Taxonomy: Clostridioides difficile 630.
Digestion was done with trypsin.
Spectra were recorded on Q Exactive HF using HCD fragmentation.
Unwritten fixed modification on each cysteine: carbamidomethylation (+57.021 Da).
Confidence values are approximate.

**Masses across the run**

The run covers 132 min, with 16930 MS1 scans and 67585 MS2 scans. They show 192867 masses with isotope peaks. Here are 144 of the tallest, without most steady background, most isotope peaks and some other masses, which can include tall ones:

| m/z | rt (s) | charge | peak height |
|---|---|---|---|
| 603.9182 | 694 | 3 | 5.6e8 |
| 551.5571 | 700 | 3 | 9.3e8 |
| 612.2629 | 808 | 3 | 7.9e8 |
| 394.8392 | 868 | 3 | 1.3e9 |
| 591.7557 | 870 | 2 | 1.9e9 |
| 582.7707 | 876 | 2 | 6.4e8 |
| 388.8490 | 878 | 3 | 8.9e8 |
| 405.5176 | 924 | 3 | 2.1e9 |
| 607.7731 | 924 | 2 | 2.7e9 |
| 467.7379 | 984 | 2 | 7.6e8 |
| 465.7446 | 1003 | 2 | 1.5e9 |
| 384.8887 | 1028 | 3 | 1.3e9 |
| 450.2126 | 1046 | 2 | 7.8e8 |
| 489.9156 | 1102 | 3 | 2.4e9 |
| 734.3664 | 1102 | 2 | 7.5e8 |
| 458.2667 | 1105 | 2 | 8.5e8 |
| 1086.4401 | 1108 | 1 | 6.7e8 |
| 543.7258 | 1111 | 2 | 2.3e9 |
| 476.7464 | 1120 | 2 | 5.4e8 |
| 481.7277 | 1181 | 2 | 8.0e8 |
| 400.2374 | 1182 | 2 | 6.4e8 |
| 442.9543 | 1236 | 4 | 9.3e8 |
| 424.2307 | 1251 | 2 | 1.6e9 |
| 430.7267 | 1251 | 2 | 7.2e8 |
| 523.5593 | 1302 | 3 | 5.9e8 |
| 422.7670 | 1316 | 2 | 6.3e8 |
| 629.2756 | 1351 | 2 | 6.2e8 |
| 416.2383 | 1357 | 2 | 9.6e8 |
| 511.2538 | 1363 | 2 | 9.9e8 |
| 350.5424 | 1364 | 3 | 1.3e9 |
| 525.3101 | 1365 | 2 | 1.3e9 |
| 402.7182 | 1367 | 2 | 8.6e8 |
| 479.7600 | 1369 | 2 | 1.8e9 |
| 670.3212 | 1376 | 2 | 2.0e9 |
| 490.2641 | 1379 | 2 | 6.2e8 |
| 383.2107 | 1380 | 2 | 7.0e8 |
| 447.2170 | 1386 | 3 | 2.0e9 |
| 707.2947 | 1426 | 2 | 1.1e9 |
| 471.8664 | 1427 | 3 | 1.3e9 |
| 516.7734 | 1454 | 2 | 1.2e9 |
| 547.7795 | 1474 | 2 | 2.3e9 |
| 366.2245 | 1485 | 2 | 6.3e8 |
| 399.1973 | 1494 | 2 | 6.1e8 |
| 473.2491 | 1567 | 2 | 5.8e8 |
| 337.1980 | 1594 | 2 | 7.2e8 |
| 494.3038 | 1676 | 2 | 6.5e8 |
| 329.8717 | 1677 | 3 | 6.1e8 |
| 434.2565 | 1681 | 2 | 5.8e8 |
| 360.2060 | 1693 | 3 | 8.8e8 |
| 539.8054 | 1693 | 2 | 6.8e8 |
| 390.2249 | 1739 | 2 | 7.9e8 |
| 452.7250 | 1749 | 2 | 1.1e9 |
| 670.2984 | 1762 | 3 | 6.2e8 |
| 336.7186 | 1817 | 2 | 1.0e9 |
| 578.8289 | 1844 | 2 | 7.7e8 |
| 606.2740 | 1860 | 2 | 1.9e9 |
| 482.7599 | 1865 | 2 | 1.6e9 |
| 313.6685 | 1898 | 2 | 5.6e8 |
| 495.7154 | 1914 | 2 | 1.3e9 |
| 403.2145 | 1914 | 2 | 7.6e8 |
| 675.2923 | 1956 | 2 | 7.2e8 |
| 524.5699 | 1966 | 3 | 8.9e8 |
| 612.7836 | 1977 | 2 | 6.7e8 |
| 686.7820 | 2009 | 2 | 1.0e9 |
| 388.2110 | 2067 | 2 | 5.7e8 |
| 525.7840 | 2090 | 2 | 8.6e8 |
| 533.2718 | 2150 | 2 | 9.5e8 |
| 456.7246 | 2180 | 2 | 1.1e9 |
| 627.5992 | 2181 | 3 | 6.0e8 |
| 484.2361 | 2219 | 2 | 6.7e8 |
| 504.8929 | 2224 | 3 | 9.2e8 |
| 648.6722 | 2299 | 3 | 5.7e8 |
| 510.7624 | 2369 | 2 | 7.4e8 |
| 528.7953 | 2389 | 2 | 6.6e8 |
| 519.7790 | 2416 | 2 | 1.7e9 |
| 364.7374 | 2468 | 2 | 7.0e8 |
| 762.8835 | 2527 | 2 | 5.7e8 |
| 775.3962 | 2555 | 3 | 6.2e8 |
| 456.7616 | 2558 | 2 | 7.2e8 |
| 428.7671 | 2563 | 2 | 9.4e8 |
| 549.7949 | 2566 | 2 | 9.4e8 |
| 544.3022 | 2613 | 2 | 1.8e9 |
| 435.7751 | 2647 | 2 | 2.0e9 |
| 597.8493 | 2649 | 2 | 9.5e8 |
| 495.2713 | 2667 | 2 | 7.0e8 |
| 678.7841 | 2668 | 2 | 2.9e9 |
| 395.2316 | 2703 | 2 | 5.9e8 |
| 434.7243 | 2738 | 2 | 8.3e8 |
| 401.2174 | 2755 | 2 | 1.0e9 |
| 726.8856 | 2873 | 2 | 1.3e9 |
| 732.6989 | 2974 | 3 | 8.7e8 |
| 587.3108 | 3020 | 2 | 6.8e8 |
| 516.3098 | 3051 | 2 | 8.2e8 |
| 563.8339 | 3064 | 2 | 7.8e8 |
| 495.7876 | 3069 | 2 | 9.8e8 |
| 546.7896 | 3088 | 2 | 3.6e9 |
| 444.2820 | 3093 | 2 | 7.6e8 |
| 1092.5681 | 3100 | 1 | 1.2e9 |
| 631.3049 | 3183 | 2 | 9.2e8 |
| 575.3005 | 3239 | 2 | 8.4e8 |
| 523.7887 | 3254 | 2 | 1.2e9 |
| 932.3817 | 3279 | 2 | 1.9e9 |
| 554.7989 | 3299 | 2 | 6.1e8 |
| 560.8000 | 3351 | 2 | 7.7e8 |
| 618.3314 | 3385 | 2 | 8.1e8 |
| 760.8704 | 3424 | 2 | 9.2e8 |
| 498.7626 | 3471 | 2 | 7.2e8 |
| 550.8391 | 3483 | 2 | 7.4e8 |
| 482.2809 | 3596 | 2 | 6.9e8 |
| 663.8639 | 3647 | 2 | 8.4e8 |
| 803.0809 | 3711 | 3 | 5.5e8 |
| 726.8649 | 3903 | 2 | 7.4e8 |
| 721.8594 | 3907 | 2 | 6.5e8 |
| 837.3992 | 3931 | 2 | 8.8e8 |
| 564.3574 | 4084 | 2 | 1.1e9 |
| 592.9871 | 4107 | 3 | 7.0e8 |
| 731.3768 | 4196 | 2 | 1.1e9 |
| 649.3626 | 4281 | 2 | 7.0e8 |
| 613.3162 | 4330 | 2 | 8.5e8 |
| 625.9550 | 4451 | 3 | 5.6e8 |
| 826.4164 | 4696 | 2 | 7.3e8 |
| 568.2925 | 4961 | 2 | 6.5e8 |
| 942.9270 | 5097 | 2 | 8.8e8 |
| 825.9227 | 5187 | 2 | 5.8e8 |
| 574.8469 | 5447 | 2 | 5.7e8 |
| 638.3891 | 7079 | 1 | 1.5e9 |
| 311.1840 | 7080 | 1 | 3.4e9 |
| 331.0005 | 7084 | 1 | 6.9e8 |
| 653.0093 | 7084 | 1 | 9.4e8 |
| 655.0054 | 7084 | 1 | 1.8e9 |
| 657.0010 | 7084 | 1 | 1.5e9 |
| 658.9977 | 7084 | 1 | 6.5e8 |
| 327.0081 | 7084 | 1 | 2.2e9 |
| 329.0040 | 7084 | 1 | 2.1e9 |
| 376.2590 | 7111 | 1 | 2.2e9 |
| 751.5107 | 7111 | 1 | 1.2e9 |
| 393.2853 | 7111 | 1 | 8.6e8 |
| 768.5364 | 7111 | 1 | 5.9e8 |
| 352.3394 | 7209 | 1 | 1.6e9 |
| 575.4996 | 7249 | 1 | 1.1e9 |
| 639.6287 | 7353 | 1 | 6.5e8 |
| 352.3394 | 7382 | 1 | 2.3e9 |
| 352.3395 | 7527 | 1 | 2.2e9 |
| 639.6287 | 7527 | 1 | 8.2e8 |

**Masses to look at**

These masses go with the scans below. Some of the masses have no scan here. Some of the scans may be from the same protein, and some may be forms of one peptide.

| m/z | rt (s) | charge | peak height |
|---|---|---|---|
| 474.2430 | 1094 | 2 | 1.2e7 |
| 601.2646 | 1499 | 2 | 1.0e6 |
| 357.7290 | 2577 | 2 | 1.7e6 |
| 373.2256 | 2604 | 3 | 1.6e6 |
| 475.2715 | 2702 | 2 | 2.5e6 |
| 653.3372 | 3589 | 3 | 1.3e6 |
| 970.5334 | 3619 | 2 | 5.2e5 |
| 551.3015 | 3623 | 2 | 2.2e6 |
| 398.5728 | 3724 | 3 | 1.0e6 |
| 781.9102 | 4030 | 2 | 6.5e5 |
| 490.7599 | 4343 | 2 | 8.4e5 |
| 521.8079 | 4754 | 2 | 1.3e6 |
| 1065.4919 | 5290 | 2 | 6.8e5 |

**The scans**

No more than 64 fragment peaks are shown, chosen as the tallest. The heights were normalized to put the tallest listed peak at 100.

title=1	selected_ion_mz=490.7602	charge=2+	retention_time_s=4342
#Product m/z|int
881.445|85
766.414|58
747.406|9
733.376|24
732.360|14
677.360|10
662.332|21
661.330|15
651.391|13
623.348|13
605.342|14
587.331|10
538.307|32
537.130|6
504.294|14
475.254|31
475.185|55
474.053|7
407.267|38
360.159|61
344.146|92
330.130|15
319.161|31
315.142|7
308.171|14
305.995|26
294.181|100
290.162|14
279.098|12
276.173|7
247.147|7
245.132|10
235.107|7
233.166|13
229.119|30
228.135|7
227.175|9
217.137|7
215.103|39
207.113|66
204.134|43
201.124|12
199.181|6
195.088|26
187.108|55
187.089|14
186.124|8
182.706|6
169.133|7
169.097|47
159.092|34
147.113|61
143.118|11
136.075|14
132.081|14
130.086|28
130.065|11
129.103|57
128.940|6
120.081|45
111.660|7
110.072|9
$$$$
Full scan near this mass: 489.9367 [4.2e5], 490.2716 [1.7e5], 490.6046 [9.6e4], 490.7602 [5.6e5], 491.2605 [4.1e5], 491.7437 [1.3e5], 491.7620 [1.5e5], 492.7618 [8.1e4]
Peaks accounted for: y1 +K at 147.113; y2 +F at 294.181; y3 +I at 407.267; y4 +M at 538.307; y5 +L at 651.391; y6 +D at 766.414; y7 +D at 881.445; b2 +VD at 215.103; b3 +D at 330.130; y1-H2O at 129.103; y1-NH3 at 130.086; y2-H2O at 276.173; a2 at 187.108; int DDL at 344.146; int DLM at 360.159; int DDLM at 475.185; imm(F) at 120.081
Proposed sequence: VDDLMIFK (probable, 95%); VDDIIMFK (outside chance, 5%)
More than one peptide fits the precursor and some of the fragments.
Source protein: Riboflavin biosynthesis protein RibBA (ribBA, Q186Q4)

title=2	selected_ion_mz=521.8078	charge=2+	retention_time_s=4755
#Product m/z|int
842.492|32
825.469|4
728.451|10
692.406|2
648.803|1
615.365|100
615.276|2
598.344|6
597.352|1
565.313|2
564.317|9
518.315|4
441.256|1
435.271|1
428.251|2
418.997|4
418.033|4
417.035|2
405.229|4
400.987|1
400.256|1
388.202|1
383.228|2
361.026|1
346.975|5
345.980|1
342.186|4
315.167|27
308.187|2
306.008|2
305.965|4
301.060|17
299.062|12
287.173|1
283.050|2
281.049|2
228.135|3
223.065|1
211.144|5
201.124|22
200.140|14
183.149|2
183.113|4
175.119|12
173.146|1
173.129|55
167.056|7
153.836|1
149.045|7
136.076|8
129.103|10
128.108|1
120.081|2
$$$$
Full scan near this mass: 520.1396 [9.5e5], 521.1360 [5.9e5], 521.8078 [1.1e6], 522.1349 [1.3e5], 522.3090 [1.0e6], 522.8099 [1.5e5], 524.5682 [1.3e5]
Peaks accounted for: y1 +R at 175.119; y3 +MV at 405.229; y4 +L at 518.315; y5 +P at 615.365; y5 2+ at 308.187; y6 +I at 728.451; y7 +N at 842.492; b2 +SL at 201.124; b3 +N at 315.167; b4 +I at 428.251; y3-NH3 at 388.202; y5-NH3 at 598.344; y7-NH3 at 825.469; b2-H2O at 183.113; a2 at 173.129; a3 at 287.173; a4 at 400.256; int IP-CO at 183.149; int LN-CO at 200.140; int IP at 211.144; int LN at 228.135; int PLM at 342.186; int PLMV at 441.256
Proposed sequence: SLNIPLMVR (secure, 99%)
Source protein: Riboflavin biosynthesis protein RibBA (ribBA, Q186Q4)

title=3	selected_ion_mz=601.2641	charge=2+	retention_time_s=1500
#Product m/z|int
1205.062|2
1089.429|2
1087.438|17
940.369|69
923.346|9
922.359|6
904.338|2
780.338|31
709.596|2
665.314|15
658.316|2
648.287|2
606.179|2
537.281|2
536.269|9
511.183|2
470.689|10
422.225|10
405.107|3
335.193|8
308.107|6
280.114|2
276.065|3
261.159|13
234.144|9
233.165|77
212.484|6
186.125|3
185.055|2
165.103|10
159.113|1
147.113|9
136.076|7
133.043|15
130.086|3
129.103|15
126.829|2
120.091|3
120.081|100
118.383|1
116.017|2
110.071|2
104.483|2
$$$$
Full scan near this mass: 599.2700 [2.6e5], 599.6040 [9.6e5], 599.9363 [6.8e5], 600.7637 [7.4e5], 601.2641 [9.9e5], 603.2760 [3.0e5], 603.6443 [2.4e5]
Peaks accounted for: y1 +K at 147.113; y2 +S at 234.144; y3 +T at 335.193; y4 +S at 422.225; y5 +N at 536.269; y6 +E at 665.314; y7 +D at 780.338; y8 +C at 940.369; y8 2+ at 470.689; y9 +F at 1087.438; b2 +LF at 261.159; y1-H2O at 129.103; y1-NH3 at 130.086; y6-NH3 at 648.287; y8-H2O at 922.359; y8-NH3 at 923.346; a2 at 233.165; int CD at 276.065; int FC-CO at 280.114; int FC at 308.107; int CDE at 405.107; imm(F) at 120.081; imm(C(cam)) at 133.043
Proposed sequence: LFCDENSTSK as its M+1 isotope (secure, 99%)
Source protein: Riboflavin biosynthesis protein RibBA (ribBA, Q186Q4)

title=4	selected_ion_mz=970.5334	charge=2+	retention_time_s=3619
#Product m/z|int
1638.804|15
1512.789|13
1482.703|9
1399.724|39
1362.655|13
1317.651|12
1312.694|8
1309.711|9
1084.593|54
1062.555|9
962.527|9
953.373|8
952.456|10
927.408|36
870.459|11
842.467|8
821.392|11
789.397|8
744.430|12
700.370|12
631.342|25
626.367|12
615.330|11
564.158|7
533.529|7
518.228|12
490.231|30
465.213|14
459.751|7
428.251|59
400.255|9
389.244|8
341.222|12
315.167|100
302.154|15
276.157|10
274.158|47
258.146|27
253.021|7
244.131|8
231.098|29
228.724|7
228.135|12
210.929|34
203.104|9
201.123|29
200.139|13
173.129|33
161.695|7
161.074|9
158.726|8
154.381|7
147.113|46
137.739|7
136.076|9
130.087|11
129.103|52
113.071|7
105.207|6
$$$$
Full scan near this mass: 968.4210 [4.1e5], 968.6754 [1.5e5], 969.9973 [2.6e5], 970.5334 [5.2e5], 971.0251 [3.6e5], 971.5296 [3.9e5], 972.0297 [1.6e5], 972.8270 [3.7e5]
Peaks accounted for: y1 +K at 147.113; y2 +E at 276.157; y3 +L at 389.244; y5 +NQ at 631.342; y6 +I at 744.430; y9 +PDK at 1084.593; y11 +NN at 1312.694; y12 +S at 1399.724; y12 2+ at 700.370; y13 +L at 1512.789; y15 2+ +NL at 870.459; b2 +SI at 201.123; b3 +N at 315.167; b4 +L at 428.251; b12 at 1309.711; y1-H2O at 129.103; y1-NH3 at 130.087; y2-H2O at 258.146; a2 at 173.129; a4 at 400.255; int IN-CO at 200.139; int IN at 228.135; int DK at 244.131; int INL at 341.222
Proposed sequence: SINLLSNNPDKINQLEK (probable, 90%)
Source protein: Riboflavin biosynthesis protein RibBA (ribBA, Q186Q4)

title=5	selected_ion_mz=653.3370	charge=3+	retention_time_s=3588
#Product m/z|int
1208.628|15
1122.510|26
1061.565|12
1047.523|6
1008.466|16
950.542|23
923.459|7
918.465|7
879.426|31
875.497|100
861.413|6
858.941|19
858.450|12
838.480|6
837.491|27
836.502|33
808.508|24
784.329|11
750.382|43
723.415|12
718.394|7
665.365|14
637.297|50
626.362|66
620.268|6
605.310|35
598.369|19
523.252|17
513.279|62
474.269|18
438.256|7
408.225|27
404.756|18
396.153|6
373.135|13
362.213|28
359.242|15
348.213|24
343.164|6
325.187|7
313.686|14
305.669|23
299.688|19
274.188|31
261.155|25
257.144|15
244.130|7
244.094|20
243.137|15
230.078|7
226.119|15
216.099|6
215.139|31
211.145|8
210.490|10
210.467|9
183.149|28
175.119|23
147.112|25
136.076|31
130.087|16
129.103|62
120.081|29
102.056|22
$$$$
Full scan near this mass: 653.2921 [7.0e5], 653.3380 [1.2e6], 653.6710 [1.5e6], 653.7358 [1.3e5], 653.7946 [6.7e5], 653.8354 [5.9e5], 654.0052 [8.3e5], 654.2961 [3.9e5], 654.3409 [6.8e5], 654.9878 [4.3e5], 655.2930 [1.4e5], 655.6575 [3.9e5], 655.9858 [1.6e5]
Peaks accounted for: y1 +K at 147.112; y2 +N at 261.155; y3 +F at 408.225; y4 +D at 523.252; y5 +N at 637.297; y6 +I at 750.382; y7 +E at 879.426; y8 +E at 1008.466; y9 +N at 1122.510; y14 2+ at 858.450; b2 +IE at 243.137; b4 +NR at 513.279; b4 2+ at 257.144; b5 +I at 626.362; b5 2+ at 313.686; b6 +P at 723.415; b6 2+ at 362.213; b7 +I at 836.502; b8 +N at 950.542; b10 +EE at 1208.628; y1-H2O at 129.103; y1-NH3 at 130.087; y2-NH3 at 244.130; y5-NH3 at 620.268; y7-H2O at 861.413; b9-H2O at 1061.565; a2 at 215.139; a5 at 598.369; a7 at 808.508; int IP-CO at 183.149; int IP at 211.145; int EN-CO at 216.099; int ND at 230.078; int EN at 244.094; int PIN at 325.187; int IND at 343.164; int NEE at 373.135; imm(E) at 102.056; imm(F) at 120.081
Proposed sequence: IENRIPINEEINDFNK (secure, 99%)
Source protein: Riboflavin biosynthesis protein RibBA (ribBA, Q186Q4)

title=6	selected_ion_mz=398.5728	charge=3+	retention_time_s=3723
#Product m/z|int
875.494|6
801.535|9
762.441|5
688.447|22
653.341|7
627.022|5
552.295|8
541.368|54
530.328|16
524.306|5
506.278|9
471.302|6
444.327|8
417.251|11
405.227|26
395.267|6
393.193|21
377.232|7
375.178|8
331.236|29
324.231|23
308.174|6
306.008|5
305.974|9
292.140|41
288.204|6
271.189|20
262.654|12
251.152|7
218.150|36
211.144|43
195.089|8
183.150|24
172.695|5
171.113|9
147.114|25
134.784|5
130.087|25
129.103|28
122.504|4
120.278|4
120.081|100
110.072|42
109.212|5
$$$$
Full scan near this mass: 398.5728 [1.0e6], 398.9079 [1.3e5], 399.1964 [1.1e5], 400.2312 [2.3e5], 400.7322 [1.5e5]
Peaks accounted for: y1 +K at 147.114; y2 +A at 218.150; y3 +I at 331.236; y4 +L at 444.327; y5 +P at 541.368; y5 2+ at 271.189; y6 +F at 688.447; y7 +I at 801.535; b4 at 393.193; b5 +I at 506.278; b6 +F at 653.341; b10 2+ at 524.306; y1-H2O at 129.103; y1-NH3 at 130.087; b4-H2O at 375.178; a2 at 171.113; int PL-CO at 183.150; int GH at 195.089; int PL at 211.144; int HI at 251.152; int PGH at 292.140; int GHI at 308.174; int PLI at 324.231; int PLIA at 395.267; int PGHI at 405.227; int IFPL at 471.302; int PGHIF at 552.295; imm(H) at 110.072; imm(F) at 120.081
Proposed sequence: TPGHIFPLIAK (secure, 99%)
Source protein: Riboflavin biosynthesis protein RibBA (ribBA, Q186Q4)

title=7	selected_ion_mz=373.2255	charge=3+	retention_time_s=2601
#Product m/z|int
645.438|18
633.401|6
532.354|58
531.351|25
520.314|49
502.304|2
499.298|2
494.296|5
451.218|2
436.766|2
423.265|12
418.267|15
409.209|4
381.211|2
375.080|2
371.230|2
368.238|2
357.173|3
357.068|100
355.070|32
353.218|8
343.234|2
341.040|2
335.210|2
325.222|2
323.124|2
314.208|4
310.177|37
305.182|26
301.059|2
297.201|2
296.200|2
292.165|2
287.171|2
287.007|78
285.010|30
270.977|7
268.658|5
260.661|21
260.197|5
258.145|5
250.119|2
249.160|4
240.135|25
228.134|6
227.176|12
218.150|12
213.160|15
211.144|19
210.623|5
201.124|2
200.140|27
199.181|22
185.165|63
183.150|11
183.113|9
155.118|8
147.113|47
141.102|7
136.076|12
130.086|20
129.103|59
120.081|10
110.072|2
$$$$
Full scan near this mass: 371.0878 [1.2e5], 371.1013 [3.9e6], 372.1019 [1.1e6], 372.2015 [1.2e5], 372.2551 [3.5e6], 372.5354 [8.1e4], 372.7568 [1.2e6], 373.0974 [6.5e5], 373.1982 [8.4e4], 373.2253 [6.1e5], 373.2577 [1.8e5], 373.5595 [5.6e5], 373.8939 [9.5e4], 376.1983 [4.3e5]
Peaks accounted for: y1 +K at 147.113; y2 +Y at 310.177; y3 +L at 423.265; y4 +P at 520.314; y4 2+ at 260.661; y5 +I at 633.401; y8 3+ +IEK at 335.210; b2 +NI at 228.134; b3 +E at 357.173; y1-H2O at 129.103; y1-NH3 at 130.086; y2-H2O at 292.165; y4-H2O at 502.304; y7-H2O 2+ at 436.766; a2 at 200.140; int IEK-H2O at 353.218; int IEK at 371.230; imm(Y) at 136.076
Proposed sequence: NIEKIPLYK (secure, 99%)
Source protein: Glycosyl transferase, family 2 (CD630_27740, Q183K7)

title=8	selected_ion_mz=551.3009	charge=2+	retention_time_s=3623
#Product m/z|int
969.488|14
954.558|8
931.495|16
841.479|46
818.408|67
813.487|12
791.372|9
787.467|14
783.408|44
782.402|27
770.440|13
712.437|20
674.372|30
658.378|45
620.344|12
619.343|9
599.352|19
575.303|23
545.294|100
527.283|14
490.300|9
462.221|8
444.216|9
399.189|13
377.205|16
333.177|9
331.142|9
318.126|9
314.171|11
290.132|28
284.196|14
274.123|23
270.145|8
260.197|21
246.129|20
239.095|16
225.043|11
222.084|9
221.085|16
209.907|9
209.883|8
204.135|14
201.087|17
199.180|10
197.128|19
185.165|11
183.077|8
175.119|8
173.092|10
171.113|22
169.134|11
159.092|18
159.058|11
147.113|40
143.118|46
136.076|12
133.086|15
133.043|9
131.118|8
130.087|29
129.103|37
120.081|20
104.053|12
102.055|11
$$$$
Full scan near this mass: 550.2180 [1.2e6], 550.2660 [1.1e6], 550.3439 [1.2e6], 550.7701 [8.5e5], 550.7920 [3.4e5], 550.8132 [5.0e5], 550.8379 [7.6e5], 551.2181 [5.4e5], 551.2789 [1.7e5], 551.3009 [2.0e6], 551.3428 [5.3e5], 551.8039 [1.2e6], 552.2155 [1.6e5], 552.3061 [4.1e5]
Peaks accounted for: y1 +K at 147.113; y3 +TE at 377.205; y5 +PA at 545.294; y6 +L at 658.378; y7 +C at 818.408; y8 +I at 931.495; b2 +GL at 171.113; b3 +I at 284.196; y1-H2O at 129.103; y1-NH3 at 130.087; y5-H2O at 527.283; a2 at 143.118; int PAT at 270.145; int PATE at 399.189; imm(E) at 102.055; imm(C(cam)) at 133.043
Proposed sequence: GLICLPATEK (secure, 99%)
Source protein: Riboflavin biosynthesis protein RibBA (ribBA, Q186Q4)

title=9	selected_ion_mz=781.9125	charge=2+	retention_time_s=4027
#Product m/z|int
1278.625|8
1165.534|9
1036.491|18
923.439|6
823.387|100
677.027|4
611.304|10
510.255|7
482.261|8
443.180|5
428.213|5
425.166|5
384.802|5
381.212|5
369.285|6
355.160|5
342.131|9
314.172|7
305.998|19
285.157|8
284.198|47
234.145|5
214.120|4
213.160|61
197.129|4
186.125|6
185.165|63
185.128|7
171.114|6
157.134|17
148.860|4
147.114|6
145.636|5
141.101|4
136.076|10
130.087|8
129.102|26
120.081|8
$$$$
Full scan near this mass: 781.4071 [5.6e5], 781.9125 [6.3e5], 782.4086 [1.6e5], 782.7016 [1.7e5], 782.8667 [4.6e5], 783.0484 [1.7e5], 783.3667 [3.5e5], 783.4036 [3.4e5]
Peaks accounted for: none
Proposed sequence: unidentified

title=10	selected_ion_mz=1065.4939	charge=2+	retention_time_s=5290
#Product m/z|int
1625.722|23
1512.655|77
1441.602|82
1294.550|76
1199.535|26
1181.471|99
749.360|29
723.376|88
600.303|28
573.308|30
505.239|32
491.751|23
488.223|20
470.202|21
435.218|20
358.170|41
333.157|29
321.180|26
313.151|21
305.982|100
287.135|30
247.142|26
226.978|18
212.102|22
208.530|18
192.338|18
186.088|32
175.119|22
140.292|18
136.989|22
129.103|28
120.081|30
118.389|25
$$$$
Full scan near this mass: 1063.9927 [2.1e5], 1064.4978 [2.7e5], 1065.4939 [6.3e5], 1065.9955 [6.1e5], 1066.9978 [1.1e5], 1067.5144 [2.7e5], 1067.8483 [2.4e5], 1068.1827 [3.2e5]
Peaks accounted for: y3 +SSK at 321.180; y4 +N at 435.218; y6 +QW at 749.360; y10 at 1181.471; y11 +L at 1294.550; y12 +F at 1441.602; y13 +A at 1512.655; y14 +I at 1625.722; b4 at 358.170; b5 +F at 505.239; y1-H2O at 129.103; b3-H2O at 212.102; b6-H2O at 600.303; int GQ at 186.088; int TGQ at 287.135; int GQF at 333.157; imm(F) at 120.081
Proposed sequence: ATGQFIAFLDSDDQWNSSK (secure, 99%)
Source protein: Glycosyl transferase, family 2 (CD630_27740, Q183K7)

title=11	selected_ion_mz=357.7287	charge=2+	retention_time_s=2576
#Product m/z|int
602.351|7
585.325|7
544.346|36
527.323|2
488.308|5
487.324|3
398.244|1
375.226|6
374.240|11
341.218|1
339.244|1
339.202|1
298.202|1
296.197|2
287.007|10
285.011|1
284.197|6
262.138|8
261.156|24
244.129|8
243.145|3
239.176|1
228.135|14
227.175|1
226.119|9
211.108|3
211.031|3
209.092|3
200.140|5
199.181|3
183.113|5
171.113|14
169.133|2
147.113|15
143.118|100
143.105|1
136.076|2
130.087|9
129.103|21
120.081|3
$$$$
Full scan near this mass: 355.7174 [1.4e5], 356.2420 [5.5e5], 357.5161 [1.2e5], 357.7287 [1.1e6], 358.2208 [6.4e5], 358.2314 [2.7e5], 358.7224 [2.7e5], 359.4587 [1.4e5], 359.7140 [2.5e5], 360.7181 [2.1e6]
Peaks accounted for: y1 +K at 147.113; y2 +N at 261.156; y3 +L at 374.240; y4 +L at 487.324; y5 +G at 544.346; b2 +GI at 171.113; b3 +G at 228.135; b4 +L at 341.218; y1-H2O at 129.103; y1-NH3 at 130.087; y2-H2O at 243.145; y2-NH3 at 244.129; y5-NH3 at 527.323; a2 at 143.118; a3 at 200.140; int LL-CO at 199.181; int LL at 227.175; int IGL at 284.197; int GLLN at 398.244
Proposed sequence: GIGLLNK (secure, 99%)
Source protein: Riboflavin biosynthesis protein RibBA (ribBA, Q186Q4)

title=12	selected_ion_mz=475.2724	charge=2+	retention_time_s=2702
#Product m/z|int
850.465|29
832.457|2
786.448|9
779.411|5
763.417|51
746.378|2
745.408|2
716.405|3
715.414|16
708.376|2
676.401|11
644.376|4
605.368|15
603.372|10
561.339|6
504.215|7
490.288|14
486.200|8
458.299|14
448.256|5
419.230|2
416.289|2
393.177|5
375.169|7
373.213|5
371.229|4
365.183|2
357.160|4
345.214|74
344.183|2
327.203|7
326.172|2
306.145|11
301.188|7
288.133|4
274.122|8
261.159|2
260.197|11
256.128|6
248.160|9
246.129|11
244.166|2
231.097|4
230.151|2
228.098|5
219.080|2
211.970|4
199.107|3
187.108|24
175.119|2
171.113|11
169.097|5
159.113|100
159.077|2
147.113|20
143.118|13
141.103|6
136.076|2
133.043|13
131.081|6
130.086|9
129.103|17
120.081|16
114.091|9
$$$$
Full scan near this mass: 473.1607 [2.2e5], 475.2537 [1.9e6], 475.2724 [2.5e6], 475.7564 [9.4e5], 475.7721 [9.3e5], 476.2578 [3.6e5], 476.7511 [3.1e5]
Peaks accounted for: y1 +K at 147.113; y2 +T at 248.160; y3 +P at 345.214; y4 +L at 458.299; y5 +F at 605.368; y6 +A at 676.401; y8 +SS at 850.465; b2 +VS at 187.108; y1-H2O at 129.103; y1-NH3 at 130.086; y2-H2O at 230.151; y3-H2O at 327.203; y7-H2O 2+ at 373.213; y8-H2O at 832.457; b2-H2O at 169.097; b3-H2O at 256.128; a2 at 159.113; int SA-CO at 131.081; int SA at 159.077; int PT-CO at 171.113; int PT at 199.107; int FL at 261.159; int SAF-H2O at 288.133; int SAF at 306.145; int SSAF at 393.177; int SAFL at 419.230; imm(F) at 120.081
Proposed sequence: VSSAFLPTK (secure, 99%)
Source protein: Riboflavin biosynthesis protein RibBA (ribBA, Q186Q4)

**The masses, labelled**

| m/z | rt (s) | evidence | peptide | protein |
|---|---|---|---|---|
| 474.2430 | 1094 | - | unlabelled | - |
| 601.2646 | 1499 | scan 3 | LFCDENSTSK as its M+1 isotope | ribBA |
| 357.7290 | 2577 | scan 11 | GIGLLNK | ribBA |
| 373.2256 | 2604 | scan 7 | NIEKIPLYK | Glycosyl transferase, family 2 (Q183K7) |
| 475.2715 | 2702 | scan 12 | VSSAFLPTK | ribBA |
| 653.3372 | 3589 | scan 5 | IENRIPINEEINDFNK | ribBA |
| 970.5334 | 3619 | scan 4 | SINLLSNNPDKINQLEK | ribBA |
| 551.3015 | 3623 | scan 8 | GLICLPATEK | ribBA |
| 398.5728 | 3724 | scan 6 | TPGHIFPLIAK | ribBA |
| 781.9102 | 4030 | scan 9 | unlabelled | - |
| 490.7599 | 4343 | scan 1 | VDDLMIFK | ribBA |
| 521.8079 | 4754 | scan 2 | SLNIPLMVR | ribBA |
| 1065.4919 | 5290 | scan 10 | ATGQFIAFLDSDDQWNSSK | Glycosyl transferase, family 2 (Q183K7) |

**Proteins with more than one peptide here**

- Scans 1, 2, 3, 4, 5, 6, 8, 11 and 12: 9 peptides of Riboflavin biosynthesis protein RibBA (ribBA, Q186Q4). These scans cover residues 53-62, 66-74, 108-117, 121-131, 173-180, 207-215, 295-301, 344-360 and 365-380 of its 397 residues.
- Scans 7 and 10: 2 peptides of Glycosyl transferase, family 2 (CD630_27740, Q183K7). These scans cover residues 83-101 and 225-233 of its 249 residues.